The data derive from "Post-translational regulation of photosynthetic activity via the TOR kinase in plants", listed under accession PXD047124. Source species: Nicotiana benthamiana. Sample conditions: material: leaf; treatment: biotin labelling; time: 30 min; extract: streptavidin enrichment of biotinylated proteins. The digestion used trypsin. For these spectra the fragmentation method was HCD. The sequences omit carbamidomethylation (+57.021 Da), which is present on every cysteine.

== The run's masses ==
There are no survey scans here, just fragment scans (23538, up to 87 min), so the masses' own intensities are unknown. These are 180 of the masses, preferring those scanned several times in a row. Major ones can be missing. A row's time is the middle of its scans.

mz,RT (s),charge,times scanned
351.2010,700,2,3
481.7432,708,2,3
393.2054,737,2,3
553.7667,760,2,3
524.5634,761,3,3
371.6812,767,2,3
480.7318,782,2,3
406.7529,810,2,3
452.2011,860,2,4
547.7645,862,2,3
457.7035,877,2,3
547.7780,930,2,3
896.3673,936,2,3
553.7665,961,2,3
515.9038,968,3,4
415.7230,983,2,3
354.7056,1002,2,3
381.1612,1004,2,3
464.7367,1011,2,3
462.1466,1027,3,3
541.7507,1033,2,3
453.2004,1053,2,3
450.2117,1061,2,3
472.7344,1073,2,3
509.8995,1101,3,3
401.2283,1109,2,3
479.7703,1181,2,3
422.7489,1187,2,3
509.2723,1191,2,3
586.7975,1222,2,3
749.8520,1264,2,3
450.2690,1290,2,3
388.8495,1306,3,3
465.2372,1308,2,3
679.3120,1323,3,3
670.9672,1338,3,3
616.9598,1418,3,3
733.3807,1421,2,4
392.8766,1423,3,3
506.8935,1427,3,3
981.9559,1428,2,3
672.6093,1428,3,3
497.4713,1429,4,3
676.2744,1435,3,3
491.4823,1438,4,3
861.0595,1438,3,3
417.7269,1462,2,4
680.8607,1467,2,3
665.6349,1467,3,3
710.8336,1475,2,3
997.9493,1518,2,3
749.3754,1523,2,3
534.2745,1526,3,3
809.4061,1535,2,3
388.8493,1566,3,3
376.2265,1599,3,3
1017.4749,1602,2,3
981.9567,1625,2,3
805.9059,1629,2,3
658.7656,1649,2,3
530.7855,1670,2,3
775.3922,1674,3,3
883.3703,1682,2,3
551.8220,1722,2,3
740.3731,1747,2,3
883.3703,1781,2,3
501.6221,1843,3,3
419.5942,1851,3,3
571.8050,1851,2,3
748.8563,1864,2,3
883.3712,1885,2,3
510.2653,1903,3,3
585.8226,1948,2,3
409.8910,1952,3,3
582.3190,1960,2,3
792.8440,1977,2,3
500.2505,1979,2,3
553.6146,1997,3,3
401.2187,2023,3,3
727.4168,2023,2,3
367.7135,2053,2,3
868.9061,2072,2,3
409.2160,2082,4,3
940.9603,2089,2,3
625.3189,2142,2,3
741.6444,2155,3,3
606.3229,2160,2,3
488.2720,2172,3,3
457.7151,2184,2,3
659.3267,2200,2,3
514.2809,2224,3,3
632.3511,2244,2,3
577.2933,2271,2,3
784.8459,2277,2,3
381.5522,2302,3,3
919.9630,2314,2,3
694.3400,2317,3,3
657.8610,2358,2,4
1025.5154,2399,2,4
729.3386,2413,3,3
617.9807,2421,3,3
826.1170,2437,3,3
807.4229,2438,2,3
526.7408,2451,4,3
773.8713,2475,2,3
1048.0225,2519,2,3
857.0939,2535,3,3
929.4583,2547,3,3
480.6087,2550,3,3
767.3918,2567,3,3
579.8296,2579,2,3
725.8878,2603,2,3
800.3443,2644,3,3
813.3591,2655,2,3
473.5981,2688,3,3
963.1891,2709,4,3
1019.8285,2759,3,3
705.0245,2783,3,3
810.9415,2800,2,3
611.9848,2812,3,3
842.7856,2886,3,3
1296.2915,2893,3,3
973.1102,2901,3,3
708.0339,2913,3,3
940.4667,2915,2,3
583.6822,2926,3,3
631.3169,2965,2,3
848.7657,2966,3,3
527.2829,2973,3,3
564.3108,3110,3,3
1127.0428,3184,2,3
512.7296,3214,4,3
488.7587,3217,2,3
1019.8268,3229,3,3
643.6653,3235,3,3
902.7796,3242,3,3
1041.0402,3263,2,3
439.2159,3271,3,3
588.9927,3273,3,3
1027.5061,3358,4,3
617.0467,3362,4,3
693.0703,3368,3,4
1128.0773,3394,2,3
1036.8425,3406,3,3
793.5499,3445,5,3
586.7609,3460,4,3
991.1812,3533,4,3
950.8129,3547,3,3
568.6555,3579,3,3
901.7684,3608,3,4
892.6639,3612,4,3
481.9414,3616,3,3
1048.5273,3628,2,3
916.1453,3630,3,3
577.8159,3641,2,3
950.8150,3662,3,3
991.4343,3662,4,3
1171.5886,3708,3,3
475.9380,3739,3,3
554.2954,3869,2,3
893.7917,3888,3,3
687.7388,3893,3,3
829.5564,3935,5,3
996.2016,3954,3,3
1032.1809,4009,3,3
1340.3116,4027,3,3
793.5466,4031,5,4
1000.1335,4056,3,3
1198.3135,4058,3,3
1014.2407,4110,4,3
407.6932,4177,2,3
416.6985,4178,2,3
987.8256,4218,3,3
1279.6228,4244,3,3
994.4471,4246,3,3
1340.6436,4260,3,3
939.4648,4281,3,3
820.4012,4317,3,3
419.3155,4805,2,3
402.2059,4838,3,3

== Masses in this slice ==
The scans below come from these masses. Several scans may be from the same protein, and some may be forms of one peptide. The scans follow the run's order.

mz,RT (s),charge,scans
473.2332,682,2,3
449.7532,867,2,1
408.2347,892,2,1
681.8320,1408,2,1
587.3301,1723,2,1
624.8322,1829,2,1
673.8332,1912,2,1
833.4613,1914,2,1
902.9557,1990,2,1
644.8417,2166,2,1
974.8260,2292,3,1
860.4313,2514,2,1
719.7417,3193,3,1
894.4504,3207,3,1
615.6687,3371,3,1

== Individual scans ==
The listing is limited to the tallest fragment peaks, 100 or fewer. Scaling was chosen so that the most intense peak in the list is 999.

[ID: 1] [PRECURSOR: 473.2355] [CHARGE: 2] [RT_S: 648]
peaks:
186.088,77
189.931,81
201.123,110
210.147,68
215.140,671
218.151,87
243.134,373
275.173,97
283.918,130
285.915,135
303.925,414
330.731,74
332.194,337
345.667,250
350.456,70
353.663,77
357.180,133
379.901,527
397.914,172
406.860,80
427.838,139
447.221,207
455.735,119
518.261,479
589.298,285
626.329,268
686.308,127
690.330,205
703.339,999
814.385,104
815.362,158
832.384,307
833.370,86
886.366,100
Marked peaks: 218.15: y(2), 275.17: y(3), 332.19: y(4), 447.22: y(5), 518.26: y(6), 589.30: y(7), 703.34: y(8), 832.38: y(9), 243.13: b(2), 357.18: b(3), 201.12: y(2)-NH3, 686.31: y(8)-NH3, 815.36: y(9)-NH3, 215.14: a(2), 186.09: internal NA
Best hit: LENAADGGAK
Match confidence: 99%

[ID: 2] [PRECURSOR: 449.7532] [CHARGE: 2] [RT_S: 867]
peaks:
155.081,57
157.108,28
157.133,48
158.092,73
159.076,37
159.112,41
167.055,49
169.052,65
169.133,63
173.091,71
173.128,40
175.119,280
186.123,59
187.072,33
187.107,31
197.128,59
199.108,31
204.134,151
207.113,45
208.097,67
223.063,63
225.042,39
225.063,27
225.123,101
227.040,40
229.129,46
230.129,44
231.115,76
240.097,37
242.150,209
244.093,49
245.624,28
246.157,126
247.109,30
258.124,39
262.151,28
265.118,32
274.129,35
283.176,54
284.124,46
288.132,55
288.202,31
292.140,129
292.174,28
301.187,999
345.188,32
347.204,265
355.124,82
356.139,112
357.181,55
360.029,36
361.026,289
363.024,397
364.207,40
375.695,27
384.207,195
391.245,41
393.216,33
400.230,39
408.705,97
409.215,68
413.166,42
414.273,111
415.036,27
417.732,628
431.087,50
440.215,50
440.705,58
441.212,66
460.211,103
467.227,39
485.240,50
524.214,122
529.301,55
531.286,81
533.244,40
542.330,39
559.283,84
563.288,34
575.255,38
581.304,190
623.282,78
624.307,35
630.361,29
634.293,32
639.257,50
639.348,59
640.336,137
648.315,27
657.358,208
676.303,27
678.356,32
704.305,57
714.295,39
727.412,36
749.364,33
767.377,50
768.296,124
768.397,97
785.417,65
Marked peaks: 204.13: y(2), 301.19: y(3), 414.27: y(4), 529.30: y(5), 657.36: y(6), 785.42: y(7), 393.22: y(7)(2+), 242.15: b(2), 485.24: b(4), 186.12: y(2)-H2O, 187.11: y(2)-NH3, 283.18: y(3)-H2O, 639.35: y(6)-H2O, 640.34: y(6)-NH3, 768.40: y(7)-NH3, 384.21: y(7)-H2O(2+), 225.12: b(2)-NH3, 467.23: b(4)-H2O, 581.30: b(5)-NH3, 678.36: b(6)-NH3
Best hit: LQQDIPGK
Match confidence: 99%

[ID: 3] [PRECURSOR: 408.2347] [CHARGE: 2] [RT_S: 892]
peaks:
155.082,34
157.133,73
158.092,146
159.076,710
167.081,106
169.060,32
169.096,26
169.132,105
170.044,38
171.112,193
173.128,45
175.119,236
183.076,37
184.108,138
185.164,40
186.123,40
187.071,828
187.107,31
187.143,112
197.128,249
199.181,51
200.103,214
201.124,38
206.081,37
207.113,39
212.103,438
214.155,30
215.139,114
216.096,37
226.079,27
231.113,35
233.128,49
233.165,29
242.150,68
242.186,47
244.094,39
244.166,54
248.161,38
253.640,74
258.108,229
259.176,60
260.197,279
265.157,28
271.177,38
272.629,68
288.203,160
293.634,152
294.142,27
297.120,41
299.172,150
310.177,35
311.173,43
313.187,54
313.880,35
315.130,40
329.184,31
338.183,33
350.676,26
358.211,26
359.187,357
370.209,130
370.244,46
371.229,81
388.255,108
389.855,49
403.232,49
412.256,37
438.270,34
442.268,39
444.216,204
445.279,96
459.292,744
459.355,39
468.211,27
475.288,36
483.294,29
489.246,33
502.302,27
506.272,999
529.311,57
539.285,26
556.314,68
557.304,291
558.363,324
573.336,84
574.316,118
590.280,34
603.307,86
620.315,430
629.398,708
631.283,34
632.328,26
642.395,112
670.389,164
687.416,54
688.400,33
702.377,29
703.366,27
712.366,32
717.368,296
Marked peaks: 260.20: y(2), 388.26: y(3), 459.29: y(4), 558.36: y(5), 629.40: y(6), 187.07: b(2), 258.11: b(3), 242.19: y(2)-H2O, 370.24: y(3)-H2O, 371.23: y(3)-NH3, 442.27: y(4)-NH3, 169.06: b(2)-H2O, 159.08: a(2), 242.15: internal AVA, 299.17: internal VAQ, 313.19: internal AQL, 370.21: internal AVAQ, 412.26: internal VAQL
Best hit: GEAVAQLK
Match confidence: 95%

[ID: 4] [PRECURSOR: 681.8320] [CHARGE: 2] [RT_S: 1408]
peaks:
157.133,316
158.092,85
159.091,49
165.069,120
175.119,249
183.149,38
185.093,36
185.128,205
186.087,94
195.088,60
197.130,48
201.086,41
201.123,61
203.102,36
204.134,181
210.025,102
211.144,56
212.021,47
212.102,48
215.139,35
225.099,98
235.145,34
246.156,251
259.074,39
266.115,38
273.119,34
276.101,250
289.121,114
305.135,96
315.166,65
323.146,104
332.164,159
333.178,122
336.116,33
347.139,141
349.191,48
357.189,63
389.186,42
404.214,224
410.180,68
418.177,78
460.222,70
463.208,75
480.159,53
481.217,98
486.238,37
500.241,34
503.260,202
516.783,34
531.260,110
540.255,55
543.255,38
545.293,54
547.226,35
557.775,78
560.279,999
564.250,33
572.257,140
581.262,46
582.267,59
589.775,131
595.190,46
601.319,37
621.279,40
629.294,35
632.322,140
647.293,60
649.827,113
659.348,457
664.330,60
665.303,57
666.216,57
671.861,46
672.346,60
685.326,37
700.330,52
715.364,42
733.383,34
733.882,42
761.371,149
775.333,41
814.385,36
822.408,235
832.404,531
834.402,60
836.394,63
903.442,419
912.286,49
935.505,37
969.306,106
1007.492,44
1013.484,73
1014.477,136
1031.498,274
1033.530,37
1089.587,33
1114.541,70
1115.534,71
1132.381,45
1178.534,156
Marked peaks: 204.13: y(2), 333.18: y(3), 404.21: y(4), 632.32: y(6), 761.37: y(7), 832.40: y(8), 903.44: y(9), 1031.50: y(10), 1178.53: y(11), 589.78: y(11)(2+), 185.13: b(2), 332.16: b(3), 460.22: b(4), 531.26: b(5), 315.17: y(3)-H2O, 1013.48: y(10)-H2O, 1014.48: y(10)-NH3, 1114.54: y(11)-CH4SO, 557.78: y(11)-CH4SO(2+), 581.26: y(11)-NH3(2+), 157.13: a(2), 347.14: internal M(ox)QA, 389.19: internal IM(ox)Q, 418.18: internal M(ox)QAA, 1115.53: y(11)-CH4SO+i
Best hit: AIM(ox)QAAEEVAEGK
Match confidence: 99%

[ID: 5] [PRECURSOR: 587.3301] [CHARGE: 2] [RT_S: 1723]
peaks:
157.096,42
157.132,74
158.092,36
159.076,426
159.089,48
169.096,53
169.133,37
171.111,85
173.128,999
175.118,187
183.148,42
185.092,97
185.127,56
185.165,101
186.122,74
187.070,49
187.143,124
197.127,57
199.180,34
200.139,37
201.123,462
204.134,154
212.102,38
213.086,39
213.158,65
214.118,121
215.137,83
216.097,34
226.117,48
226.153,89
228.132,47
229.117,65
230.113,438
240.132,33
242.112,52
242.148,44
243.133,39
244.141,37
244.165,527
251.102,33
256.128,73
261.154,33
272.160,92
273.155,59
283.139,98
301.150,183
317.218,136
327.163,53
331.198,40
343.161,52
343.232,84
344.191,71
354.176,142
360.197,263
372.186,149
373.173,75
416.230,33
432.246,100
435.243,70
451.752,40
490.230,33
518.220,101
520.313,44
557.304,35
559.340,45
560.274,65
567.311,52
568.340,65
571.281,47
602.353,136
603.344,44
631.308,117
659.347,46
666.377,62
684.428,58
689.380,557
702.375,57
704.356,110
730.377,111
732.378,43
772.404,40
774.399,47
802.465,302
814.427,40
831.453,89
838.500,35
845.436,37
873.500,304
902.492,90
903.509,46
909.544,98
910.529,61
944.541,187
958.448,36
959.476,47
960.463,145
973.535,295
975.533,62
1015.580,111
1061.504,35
Marked peaks: 244.17: y(2), 343.23: y(3), 684.43: y(6), 831.45: y(7), 416.23: y(7)(2+), 902.49: y(8), 451.75: y(8)(2+), 973.54: y(9), 201.12: b(2), 272.16: b(3), 490.23: b(5), 226.15: y(2)-H2O, 814.43: y(7)-NH3, 838.50: y(8)-CH4SO, 173.13: a(2), 242.15: internal VAA
Best hit: TVAAM(ox)DLLVPK
Match confidence: 99%

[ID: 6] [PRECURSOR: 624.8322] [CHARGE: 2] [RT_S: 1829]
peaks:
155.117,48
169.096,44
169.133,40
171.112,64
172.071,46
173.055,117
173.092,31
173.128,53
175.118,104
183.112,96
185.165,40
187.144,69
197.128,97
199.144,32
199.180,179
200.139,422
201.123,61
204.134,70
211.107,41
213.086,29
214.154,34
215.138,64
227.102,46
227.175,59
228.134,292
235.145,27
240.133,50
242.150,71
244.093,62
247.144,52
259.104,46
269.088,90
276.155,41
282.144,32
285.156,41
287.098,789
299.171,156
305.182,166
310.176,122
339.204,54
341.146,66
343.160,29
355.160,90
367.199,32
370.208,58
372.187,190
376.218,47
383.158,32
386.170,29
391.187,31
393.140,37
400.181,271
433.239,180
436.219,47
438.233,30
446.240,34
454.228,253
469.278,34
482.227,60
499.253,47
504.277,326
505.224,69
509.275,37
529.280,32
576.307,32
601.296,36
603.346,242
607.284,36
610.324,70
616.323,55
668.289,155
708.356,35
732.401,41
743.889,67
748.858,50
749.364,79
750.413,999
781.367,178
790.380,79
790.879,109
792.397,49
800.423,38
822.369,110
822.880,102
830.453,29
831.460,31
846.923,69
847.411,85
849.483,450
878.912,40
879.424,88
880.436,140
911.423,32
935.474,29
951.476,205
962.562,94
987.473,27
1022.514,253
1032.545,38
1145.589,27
Marked peaks: 204.13: y(2), 305.18: y(3), 376.22: y(4), 433.24: y(5), 504.28: y(6), 603.35: y(7), 750.41: y(8), 849.48: y(9), 962.56: y(10), 173.06: b(2), 287.10: b(3), 400.18: b(4), 499.25: b(5), 732.40: y(8)-H2O, 367.20: y(8)-NH3(2+), 269.09: b(3)-H2O, 383.16: b(4)-NH3, 482.23: b(5)-NH3, 259.10: a(3), 372.19: a(4), 616.32: prec-NH3(2+), 171.11: internal VA, 172.07: internal GN, 173.09: internal AT, 200.14: internal NL-CO, 228.13: internal NL, 247.14: internal VF, 285.16: internal GNL, 299.17: internal VAGA
Best hit: DGNLVFVAGATGK
Match confidence: 99%

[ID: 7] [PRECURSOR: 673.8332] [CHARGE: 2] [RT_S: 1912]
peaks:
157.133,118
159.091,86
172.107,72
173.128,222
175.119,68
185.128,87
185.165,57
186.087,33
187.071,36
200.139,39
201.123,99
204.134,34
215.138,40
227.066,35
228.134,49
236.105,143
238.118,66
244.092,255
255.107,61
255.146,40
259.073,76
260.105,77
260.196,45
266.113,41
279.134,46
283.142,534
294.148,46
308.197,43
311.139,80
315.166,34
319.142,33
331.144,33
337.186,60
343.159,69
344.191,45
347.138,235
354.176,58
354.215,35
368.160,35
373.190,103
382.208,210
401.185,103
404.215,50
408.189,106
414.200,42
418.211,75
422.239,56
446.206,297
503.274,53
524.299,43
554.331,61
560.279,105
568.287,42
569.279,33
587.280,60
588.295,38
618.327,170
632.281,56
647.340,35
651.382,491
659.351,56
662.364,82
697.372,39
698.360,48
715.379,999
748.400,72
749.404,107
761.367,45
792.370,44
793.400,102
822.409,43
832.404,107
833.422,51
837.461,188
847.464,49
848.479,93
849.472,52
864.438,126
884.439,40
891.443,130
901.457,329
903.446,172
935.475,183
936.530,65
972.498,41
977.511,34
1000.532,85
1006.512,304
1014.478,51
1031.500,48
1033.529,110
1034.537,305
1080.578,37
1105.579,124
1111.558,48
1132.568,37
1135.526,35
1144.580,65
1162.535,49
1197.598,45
Compared with scan 4, this peptide measures about 16.00 Da lighter. Recurring here: scan 4's b(2), y(2), y(4), y(7), y(8), y(9) and y(10). Moved by the same mass: that scan's y(11) to 1162.54.
Marked peaks: 204.13: y(2), 404.22: y(4), 503.27: y(5), 761.37: y(7), 832.40: y(8), 903.45: y(9), 1031.50: y(10), 1162.54: y(11), 185.13: b(2), 1014.48: b(10), 315.17: y(3)-H2O, 408.19: y(8)-NH3(2+), 568.29: b(6)-H2O, 569.28: b(6)-NH3, 157.13: a(2)
Best hit: AIMQAAEEVAEGK
Match confidence: 90%
Likely also present: FYGEVTQQMLK, 2+, precursor 672.34. Ions: 260.20: y(2), 311.14: b(2), 368.16: b(3), 748.40: y(6), 847.46: y(7), 1033.53: y(9)

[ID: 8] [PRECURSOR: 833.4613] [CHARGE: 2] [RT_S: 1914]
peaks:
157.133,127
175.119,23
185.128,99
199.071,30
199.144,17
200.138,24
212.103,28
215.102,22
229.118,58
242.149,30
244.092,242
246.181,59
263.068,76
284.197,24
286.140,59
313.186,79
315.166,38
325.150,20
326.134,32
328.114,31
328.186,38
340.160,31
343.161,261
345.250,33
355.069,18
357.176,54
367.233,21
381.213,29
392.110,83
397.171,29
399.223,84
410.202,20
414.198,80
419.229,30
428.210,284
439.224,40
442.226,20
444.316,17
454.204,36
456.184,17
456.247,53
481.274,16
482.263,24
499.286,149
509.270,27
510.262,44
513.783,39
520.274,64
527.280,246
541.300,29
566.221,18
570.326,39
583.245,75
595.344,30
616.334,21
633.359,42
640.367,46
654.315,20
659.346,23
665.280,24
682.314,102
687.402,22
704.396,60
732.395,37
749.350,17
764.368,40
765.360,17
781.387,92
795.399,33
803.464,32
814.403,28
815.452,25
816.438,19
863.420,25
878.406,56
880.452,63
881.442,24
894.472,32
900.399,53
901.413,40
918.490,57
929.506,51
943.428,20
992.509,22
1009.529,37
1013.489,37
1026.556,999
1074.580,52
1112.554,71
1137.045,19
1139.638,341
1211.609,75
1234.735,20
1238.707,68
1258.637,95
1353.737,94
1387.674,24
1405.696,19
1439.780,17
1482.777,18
Marked peaks: 246.18: y(2), 345.25: y(3), 444.32: y(4), 687.40: y(6), 815.45: y(7), 929.51: y(8), 1026.56: y(9), 513.78: y(9)(2+), 1139.64: y(10), 570.33: y(10)(2+), 1238.71: y(11), 1353.74: y(12), 185.13: b(2), 313.19: b(3), 428.21: b(4), 527.28: b(5), 640.37: b(6), 456.25: y(8)-H2O(2+), 1009.53: y(9)-NH3, 732.40: y(13)-H2O(2+), 410.20: b(4)-H2O, 509.27: b(5)-H2O, 510.26: b(5)-NH3, 157.13: a(2), 499.29: a(5), 199.14: internal VV, 212.10: internal PN, 215.10: internal DV, 229.12: internal EV, 242.15: internal IQ, 244.09: internal QD, 328.19: internal DVL, 340.16: internal PNQ, 343.16: internal QDV, 357.18: internal IQD, 442.23: internal NEVV, 454.20: internal PNQN, 583.25: internal PNQNE, 682.31: internal PNQNEV
Best hit: AIQDVLPNQNEVVVK
Match confidence: 99%

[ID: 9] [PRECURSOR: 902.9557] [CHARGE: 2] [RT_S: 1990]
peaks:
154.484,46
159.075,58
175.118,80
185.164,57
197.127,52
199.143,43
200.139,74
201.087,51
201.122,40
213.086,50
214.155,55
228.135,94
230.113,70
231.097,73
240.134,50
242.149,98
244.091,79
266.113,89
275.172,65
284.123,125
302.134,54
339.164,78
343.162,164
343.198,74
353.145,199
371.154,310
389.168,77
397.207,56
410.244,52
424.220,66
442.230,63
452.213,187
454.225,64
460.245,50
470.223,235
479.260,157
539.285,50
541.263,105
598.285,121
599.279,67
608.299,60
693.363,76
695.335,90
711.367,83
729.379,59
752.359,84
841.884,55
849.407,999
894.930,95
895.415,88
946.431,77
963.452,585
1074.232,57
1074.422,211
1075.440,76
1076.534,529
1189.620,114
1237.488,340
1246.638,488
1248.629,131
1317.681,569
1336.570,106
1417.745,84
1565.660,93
Marked peaks: 275.17: y(2), 479.26: y(4), 608.30: y(5), 695.34: y(6), 752.36: y(7), 849.41: y(8), 963.45: y(9), 1076.53: y(10), 1189.62: y(11), 1246.64: y(12), 1317.68: y(13), 231.10: b(2), 302.13: b(3), 389.17: b(4), 729.38: b(8), 946.43: y(9)-NH3, 213.09: b(2)-H2O, 284.12: b(3)-H2O, 371.15: b(4)-H2O, 470.22: b(5)-H2O, 541.26: b(6)-H2O, 598.29: b(7)-H2O, 711.37: b(8)-H2O, 159.08: internal AS, 200.14: internal IN-CO, 228.14: internal IN, 242.15: internal AGI
Best hit: ETASVAGIINPGSEGFQK
Match confidence: 75%
Runners-up: another sequence or form [25%]

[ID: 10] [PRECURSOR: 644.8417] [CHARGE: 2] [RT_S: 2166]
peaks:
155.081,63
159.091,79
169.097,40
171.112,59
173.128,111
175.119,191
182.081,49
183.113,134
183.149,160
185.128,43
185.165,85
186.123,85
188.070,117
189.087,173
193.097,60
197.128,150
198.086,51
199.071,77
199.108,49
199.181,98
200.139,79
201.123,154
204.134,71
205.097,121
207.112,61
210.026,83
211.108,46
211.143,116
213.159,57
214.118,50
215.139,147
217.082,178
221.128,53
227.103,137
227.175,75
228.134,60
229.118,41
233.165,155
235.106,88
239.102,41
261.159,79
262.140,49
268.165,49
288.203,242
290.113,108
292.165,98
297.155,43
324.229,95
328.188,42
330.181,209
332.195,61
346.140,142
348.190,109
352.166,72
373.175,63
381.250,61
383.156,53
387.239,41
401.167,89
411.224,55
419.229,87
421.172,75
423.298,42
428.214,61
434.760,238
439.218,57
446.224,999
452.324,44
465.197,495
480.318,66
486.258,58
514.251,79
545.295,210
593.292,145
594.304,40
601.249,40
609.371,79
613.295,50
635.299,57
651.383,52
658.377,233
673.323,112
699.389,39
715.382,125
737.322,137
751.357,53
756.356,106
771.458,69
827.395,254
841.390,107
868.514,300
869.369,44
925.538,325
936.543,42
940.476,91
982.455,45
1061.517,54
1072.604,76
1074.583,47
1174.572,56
Marked peaks: 262.14: y(2), 446.22: y(4), 545.30: y(5), 658.38: y(6), 771.46: y(7), 868.51: y(8), 434.76: y(8)(2+), 925.54: y(9), 1072.60: y(10), 217.08: b(2), 421.17: b(4), 428.21: y(4)-H2O, 199.07: b(2)-H2O, 346.14: b(3)-H2O, 613.30: b(6)-H2O, 189.09: a(2), 268.17: internal GPI, 324.23: internal PIL, 381.25: internal GPIL, 423.30: internal PILV
Best hit: DTFGPILVPSDK
Match confidence: 99%

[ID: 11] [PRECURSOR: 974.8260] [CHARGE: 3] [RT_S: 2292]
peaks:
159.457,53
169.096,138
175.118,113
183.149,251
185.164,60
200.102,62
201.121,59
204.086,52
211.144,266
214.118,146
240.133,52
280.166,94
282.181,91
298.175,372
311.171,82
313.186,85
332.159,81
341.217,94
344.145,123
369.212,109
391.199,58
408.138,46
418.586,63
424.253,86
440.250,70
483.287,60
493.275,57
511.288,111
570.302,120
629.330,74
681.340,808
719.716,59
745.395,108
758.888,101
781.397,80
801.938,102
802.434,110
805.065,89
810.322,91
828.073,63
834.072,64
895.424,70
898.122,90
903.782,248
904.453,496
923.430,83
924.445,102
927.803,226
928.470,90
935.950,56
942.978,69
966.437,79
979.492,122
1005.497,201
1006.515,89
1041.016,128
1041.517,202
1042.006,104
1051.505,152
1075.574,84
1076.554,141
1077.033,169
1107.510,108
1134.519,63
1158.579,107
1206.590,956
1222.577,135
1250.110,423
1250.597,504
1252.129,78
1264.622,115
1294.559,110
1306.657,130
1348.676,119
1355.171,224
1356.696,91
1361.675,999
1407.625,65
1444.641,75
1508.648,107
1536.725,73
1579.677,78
Marked peaks: 175.12: y(1), 979.49: y(10), 1264.62: y(13), 1361.68: y(14), 681.34: y(14)(2+), 745.40: y(15)(2+), 801.94: y(16)(2+), 1005.50: y(19)(2+), 1041.02: y(20)(2+), 1206.59: y(23)(2+), 1250.11: y(24)(2+), 1306.66: y(25)(2+), 1355.17: y(26)(2+), 903.78: y(26)(3+), 214.12: b(3), 311.17: b(4), 424.25: b(5), 511.29: b(6), 1076.55: b(11), 781.40: b(15)(2+), 493.28: b(6)-H2O, 483.29: a(6), 169.10: internal AP, 183.15: internal PL-CO, 201.12: internal LS, 211.14: internal PL, 240.13: internal AAP, 280.17: internal PLS-H2O, 282.18: internal APL, 298.18: internal PLS, 332.16: internal PYA, 369.21: internal APLS, 408.14: internal YED, 629.33: internal PLSPYA, 802.43: y(16)(2+)+i, 1041.52: y(20)(2+)+i
Best hit: AAAPLSPYAAYEDLKPPTSPAPNPPSGSR
Match confidence: 90%

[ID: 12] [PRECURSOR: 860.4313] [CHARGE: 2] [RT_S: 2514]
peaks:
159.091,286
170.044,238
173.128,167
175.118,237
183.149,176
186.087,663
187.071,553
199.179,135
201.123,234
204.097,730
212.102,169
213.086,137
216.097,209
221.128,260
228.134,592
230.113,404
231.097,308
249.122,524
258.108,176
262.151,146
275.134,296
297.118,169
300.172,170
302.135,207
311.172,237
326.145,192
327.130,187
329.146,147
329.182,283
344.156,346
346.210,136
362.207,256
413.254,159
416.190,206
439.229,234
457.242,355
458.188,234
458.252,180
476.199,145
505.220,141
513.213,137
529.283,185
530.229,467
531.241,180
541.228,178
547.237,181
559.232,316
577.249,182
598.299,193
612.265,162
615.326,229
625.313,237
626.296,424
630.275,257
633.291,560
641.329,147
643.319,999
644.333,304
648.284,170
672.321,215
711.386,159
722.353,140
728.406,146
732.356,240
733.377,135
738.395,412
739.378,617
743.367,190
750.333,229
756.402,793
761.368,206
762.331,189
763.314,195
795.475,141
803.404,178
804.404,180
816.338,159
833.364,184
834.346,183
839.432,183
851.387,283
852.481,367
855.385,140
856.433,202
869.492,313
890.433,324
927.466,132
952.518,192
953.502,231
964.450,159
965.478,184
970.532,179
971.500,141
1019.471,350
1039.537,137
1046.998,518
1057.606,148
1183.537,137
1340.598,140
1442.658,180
Marked peaks: 204.10: y(2), 275.13: y(3), 505.22: y(5), 750.33: y(8), 964.45: y(10), 228.13: b(2), 329.18: b(3), 457.24: b(4), 643.32: b(5), 756.40: b(6), 869.49: b(7), 970.53: b(8), 186.09: y(2)-H2O, 187.07: y(2)-NH3, 258.11: y(3)-NH3, 833.36: y(9)-H2O, 834.35: y(9)-NH3, 311.17: b(3)-H2O, 439.23: b(4)-H2O, 625.31: b(5)-H2O, 626.30: b(5)-NH3, 738.40: b(6)-H2O, 739.38: b(6)-NH3, 952.52: b(8)-H2O, 953.50: b(8)-NH3, 615.33: a(5), 728.41: a(6), 302.14: internal TEA, 326.15: internal NTQ-H2O, 344.16: internal NTQ, 413.25: internal WLL, 416.19: internal TQW, 159.09: immonium W
Best hit: INTQWLLTSGTTEANA
Match confidence: 99%

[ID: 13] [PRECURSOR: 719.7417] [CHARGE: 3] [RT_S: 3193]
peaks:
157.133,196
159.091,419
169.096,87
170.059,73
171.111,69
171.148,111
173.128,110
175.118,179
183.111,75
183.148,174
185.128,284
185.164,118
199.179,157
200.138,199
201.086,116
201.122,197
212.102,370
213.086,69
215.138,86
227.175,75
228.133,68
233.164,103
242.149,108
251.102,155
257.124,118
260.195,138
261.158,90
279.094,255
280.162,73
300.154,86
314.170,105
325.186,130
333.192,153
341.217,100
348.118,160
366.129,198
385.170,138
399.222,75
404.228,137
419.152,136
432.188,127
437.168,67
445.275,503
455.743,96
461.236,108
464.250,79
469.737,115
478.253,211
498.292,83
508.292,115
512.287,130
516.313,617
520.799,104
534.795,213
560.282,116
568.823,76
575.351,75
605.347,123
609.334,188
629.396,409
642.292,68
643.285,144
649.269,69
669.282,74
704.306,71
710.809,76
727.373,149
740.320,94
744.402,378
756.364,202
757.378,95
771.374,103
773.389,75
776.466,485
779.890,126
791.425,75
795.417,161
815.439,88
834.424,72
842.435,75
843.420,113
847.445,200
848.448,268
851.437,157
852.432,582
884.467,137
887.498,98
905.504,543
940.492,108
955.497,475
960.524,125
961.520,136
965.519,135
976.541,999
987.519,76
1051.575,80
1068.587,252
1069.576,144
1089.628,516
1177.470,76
Marked peaks: 260.20: y(2), 445.28: y(4), 516.31: y(5), 629.40: y(6), 776.47: y(7), 905.50: y(8), 976.54: y(9), 1089.63: y(10), 185.13: b(2), 744.40: b(7), 955.50: b(9), 478.25: b(9)(2+), 1068.59: b(10), 534.80: b(10)(2+), 887.50: y(8)-H2O, 727.37: b(7)-NH3, 469.74: b(9)-NH3(2+), 848.45: b(16)-NH3(2+), 157.13: a(2), 199.18: internal IL-CO, 200.14: internal AK, 201.09: internal AE, 212.10: internal NP, 227.18: internal IL, 228.13: internal NI, 233.16: internal FI-CO, 242.15: internal QL, 257.12: internal AGQ, 261.16: internal FI, 314.17: internal LAE, 325.19: internal PNI, 341.22: internal NIL, 432.19: internal PYGN, 461.24: internal LAEF, 643.29: internal PYGNPN
Best hit: IAKPYGNPNILAEFIAGQLK
Match confidence: 99%
Likely also present: YDSAPATDGSGTALGWTVAWK, 3+, precursor 718.67. Ions: 279.09: b(2), 333.19: y(2), 366.13: b(3), 404.23: y(3), 437.17: b(4), 847.45: y(7), 960.52: y(8)

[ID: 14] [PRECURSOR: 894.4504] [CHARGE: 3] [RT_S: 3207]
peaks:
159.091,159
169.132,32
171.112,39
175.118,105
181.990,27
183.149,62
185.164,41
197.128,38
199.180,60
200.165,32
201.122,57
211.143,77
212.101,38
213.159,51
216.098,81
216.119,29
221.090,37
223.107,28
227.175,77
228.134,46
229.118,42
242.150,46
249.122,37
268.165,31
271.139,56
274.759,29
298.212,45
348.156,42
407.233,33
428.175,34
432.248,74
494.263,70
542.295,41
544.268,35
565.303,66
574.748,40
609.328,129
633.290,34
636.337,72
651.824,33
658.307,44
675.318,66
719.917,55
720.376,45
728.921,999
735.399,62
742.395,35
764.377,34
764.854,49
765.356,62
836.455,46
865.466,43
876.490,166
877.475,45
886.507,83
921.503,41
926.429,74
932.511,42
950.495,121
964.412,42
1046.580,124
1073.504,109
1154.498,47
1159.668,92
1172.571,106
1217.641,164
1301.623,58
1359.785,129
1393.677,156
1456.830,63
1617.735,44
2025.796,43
Marked peaks: 407.23: y(3), 494.26: y(4), 565.30: y(5), 636.34: y(6), 735.40: y(7), 836.46: y(8), 950.50: y(9), 348.16: b(3), 926.43: b(9), 1073.50: b(10), 1172.57: b(11), 1301.62: b(12), 1617.74: b(16), 764.85: b(15)-H2O(2+), 249.12: a(2), 765.36: b(15)-H2O(2+)+i
Best hit: FEALAAHDAFVETSGAINTVAASLM(ox)K selected as M+1
Match confidence: 99%

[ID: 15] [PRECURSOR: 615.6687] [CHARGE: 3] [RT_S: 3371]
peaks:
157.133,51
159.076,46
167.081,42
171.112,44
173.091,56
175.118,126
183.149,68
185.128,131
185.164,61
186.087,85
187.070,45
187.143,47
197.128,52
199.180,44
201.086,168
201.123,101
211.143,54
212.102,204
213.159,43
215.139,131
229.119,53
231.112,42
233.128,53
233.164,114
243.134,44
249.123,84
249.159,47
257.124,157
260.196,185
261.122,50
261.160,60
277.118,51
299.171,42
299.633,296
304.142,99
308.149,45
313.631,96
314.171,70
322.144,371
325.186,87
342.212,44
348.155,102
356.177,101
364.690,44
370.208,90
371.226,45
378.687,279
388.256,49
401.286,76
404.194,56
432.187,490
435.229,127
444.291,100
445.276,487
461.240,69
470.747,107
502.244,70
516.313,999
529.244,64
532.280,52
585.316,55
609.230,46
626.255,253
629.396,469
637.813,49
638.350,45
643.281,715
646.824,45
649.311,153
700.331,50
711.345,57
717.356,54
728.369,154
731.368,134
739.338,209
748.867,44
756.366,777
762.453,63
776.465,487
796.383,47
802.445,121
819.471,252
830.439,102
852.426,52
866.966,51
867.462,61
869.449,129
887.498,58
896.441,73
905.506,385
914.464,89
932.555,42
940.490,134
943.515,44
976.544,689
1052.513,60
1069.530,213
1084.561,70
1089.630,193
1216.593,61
Against scan 13, the neutral mass is about 312.22 Da lighter. Recurring here: that scan's y(2), y(4), y(5), y(6), y(7), y(8), y(9) and y(10). Moved by the same mass: scan 13's b(7) to 432.19 (b(4) here), b(9) to 643.28 (b(6) here), b(10) to 756.37 (b(7) here).
Marked peaks: 260.20: y(2), 388.26: y(3), 445.28: y(4), 516.31: y(5), 629.40: y(6), 776.47: y(7), 905.51: y(8), 976.54: y(9), 1089.63: y(10), 261.12: b(2), 432.19: b(4), 529.24: b(5), 643.28: b(6), 756.37: b(7), 869.45: b(8), 940.49: b(9), 1069.53: b(10), 1216.59: b(11), 371.23: y(3)-NH3, 887.50: y(8)-H2O, 626.26: b(6)-NH3, 739.34: b(7)-NH3, 852.43: b(8)-NH3, 233.13: a(2), 404.19: a(4), 728.37: a(7), 157.13: internal LA-CO, 173.09: internal AE-CO, 185.13: internal LA, 186.09: internal GQ, 201.09: internal AE, 212.10: internal NP, 233.16: internal FI-CO, 249.12: internal EF-CO, 257.12: internal AGQ, 261.16: internal FI, 277.12: internal EF, 299.17: internal GQL, 314.17: internal LAE, 325.19: internal PNI, 348.16: internal AEF, 370.21: internal IAGQ, 461.24: internal LAEF, 638.35: internal PNILAE
Best hit: PYGNPNILAEFIAGQLK
Match confidence: 99%

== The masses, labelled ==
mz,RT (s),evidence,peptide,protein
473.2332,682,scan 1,LENAADGGAK,"Protein TIC 62, chloroplastic (A0A1S3ZAZ0)"
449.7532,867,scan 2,LQQDIPGK,Acyl-coenzyme A oxidase (A0A1U7X3Q7)
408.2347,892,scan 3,GEAVAQLK,asparagine--tRNA ligase (A0A1U7VGB4)
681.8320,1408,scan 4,AIM(ox)QAAEEVAEGK,fumarate hydratase (A0A1U7WUB3)
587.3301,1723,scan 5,TVAAM(ox)DLLVPK,asparagine--tRNA ligase (A0A1U7VGB4)
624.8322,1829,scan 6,DGNLVFVAGATGK,"Protein TIC 62, chloroplastic (A0A1S3ZAZ0)"
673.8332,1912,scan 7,AIMQAAEEVAEGK,fumarate hydratase (A0A1U7WUB3)
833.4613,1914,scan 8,AIQDVLPNQNEVVVK,"Succinate--CoA ligase [ADP-forming] subunit beta, mitochondrial (A0A1U7XVX2)"
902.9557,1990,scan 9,ETASVAGIINPGSEGFQK (uncertain),-
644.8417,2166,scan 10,DTFGPILVPSDK,fumarate hydratase (A0A1U7WUB3)
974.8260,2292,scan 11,AAAPLSPYAAYEDLKPPTSPAPNPPSGSR,"a variant or close relative of Protein TIC 62, chloroplastic (A0A1S3ZAZ0)"
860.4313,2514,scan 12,INTQWLLTSGTTEANA,"Streptavidin (P22629) of Streptomyces avidinii, a contaminant"
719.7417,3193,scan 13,IAKPYGNPNILAEFIAGQLK,rps3
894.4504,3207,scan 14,FEALAAHDAFVETSGAINTVAASLM(ox)K selected as M+1,fumarate hydratase (A0A1U7WUB3)
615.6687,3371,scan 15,PYGNPNILAEFIAGQLK,rps3

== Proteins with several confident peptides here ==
- Scans 1, 6 and 11: 3 peptides of Protein TIC 62, chloroplastic (LOC107784902, A0A1S3ZAZ0, Nicotiana tabacum) or of its close relatives.
- Scans 3 and 5: 2 peptides of asparagine--tRNA ligase (LOC104216951, A0A1U7VGB4, Nicotiana sylvestris). These scans cover residues 242-249 and 492-502 of its 582 residues.
- Scans 4, 7, 10 and 14: 3 peptides of fumarate hydratase (LOC104227687, A0A1U7WUB3, Nicotiana sylvestris). These scans cover residues 38-49, 102-114 and 294-319 of its 493 residues.
- Scans 13 and 15: 2 peptides of Small ribosomal subunit protein uS3c (rps3, Q3C1L6, Nicotiana sylvestris). These scans cover residues 117-136 of its 218 residues.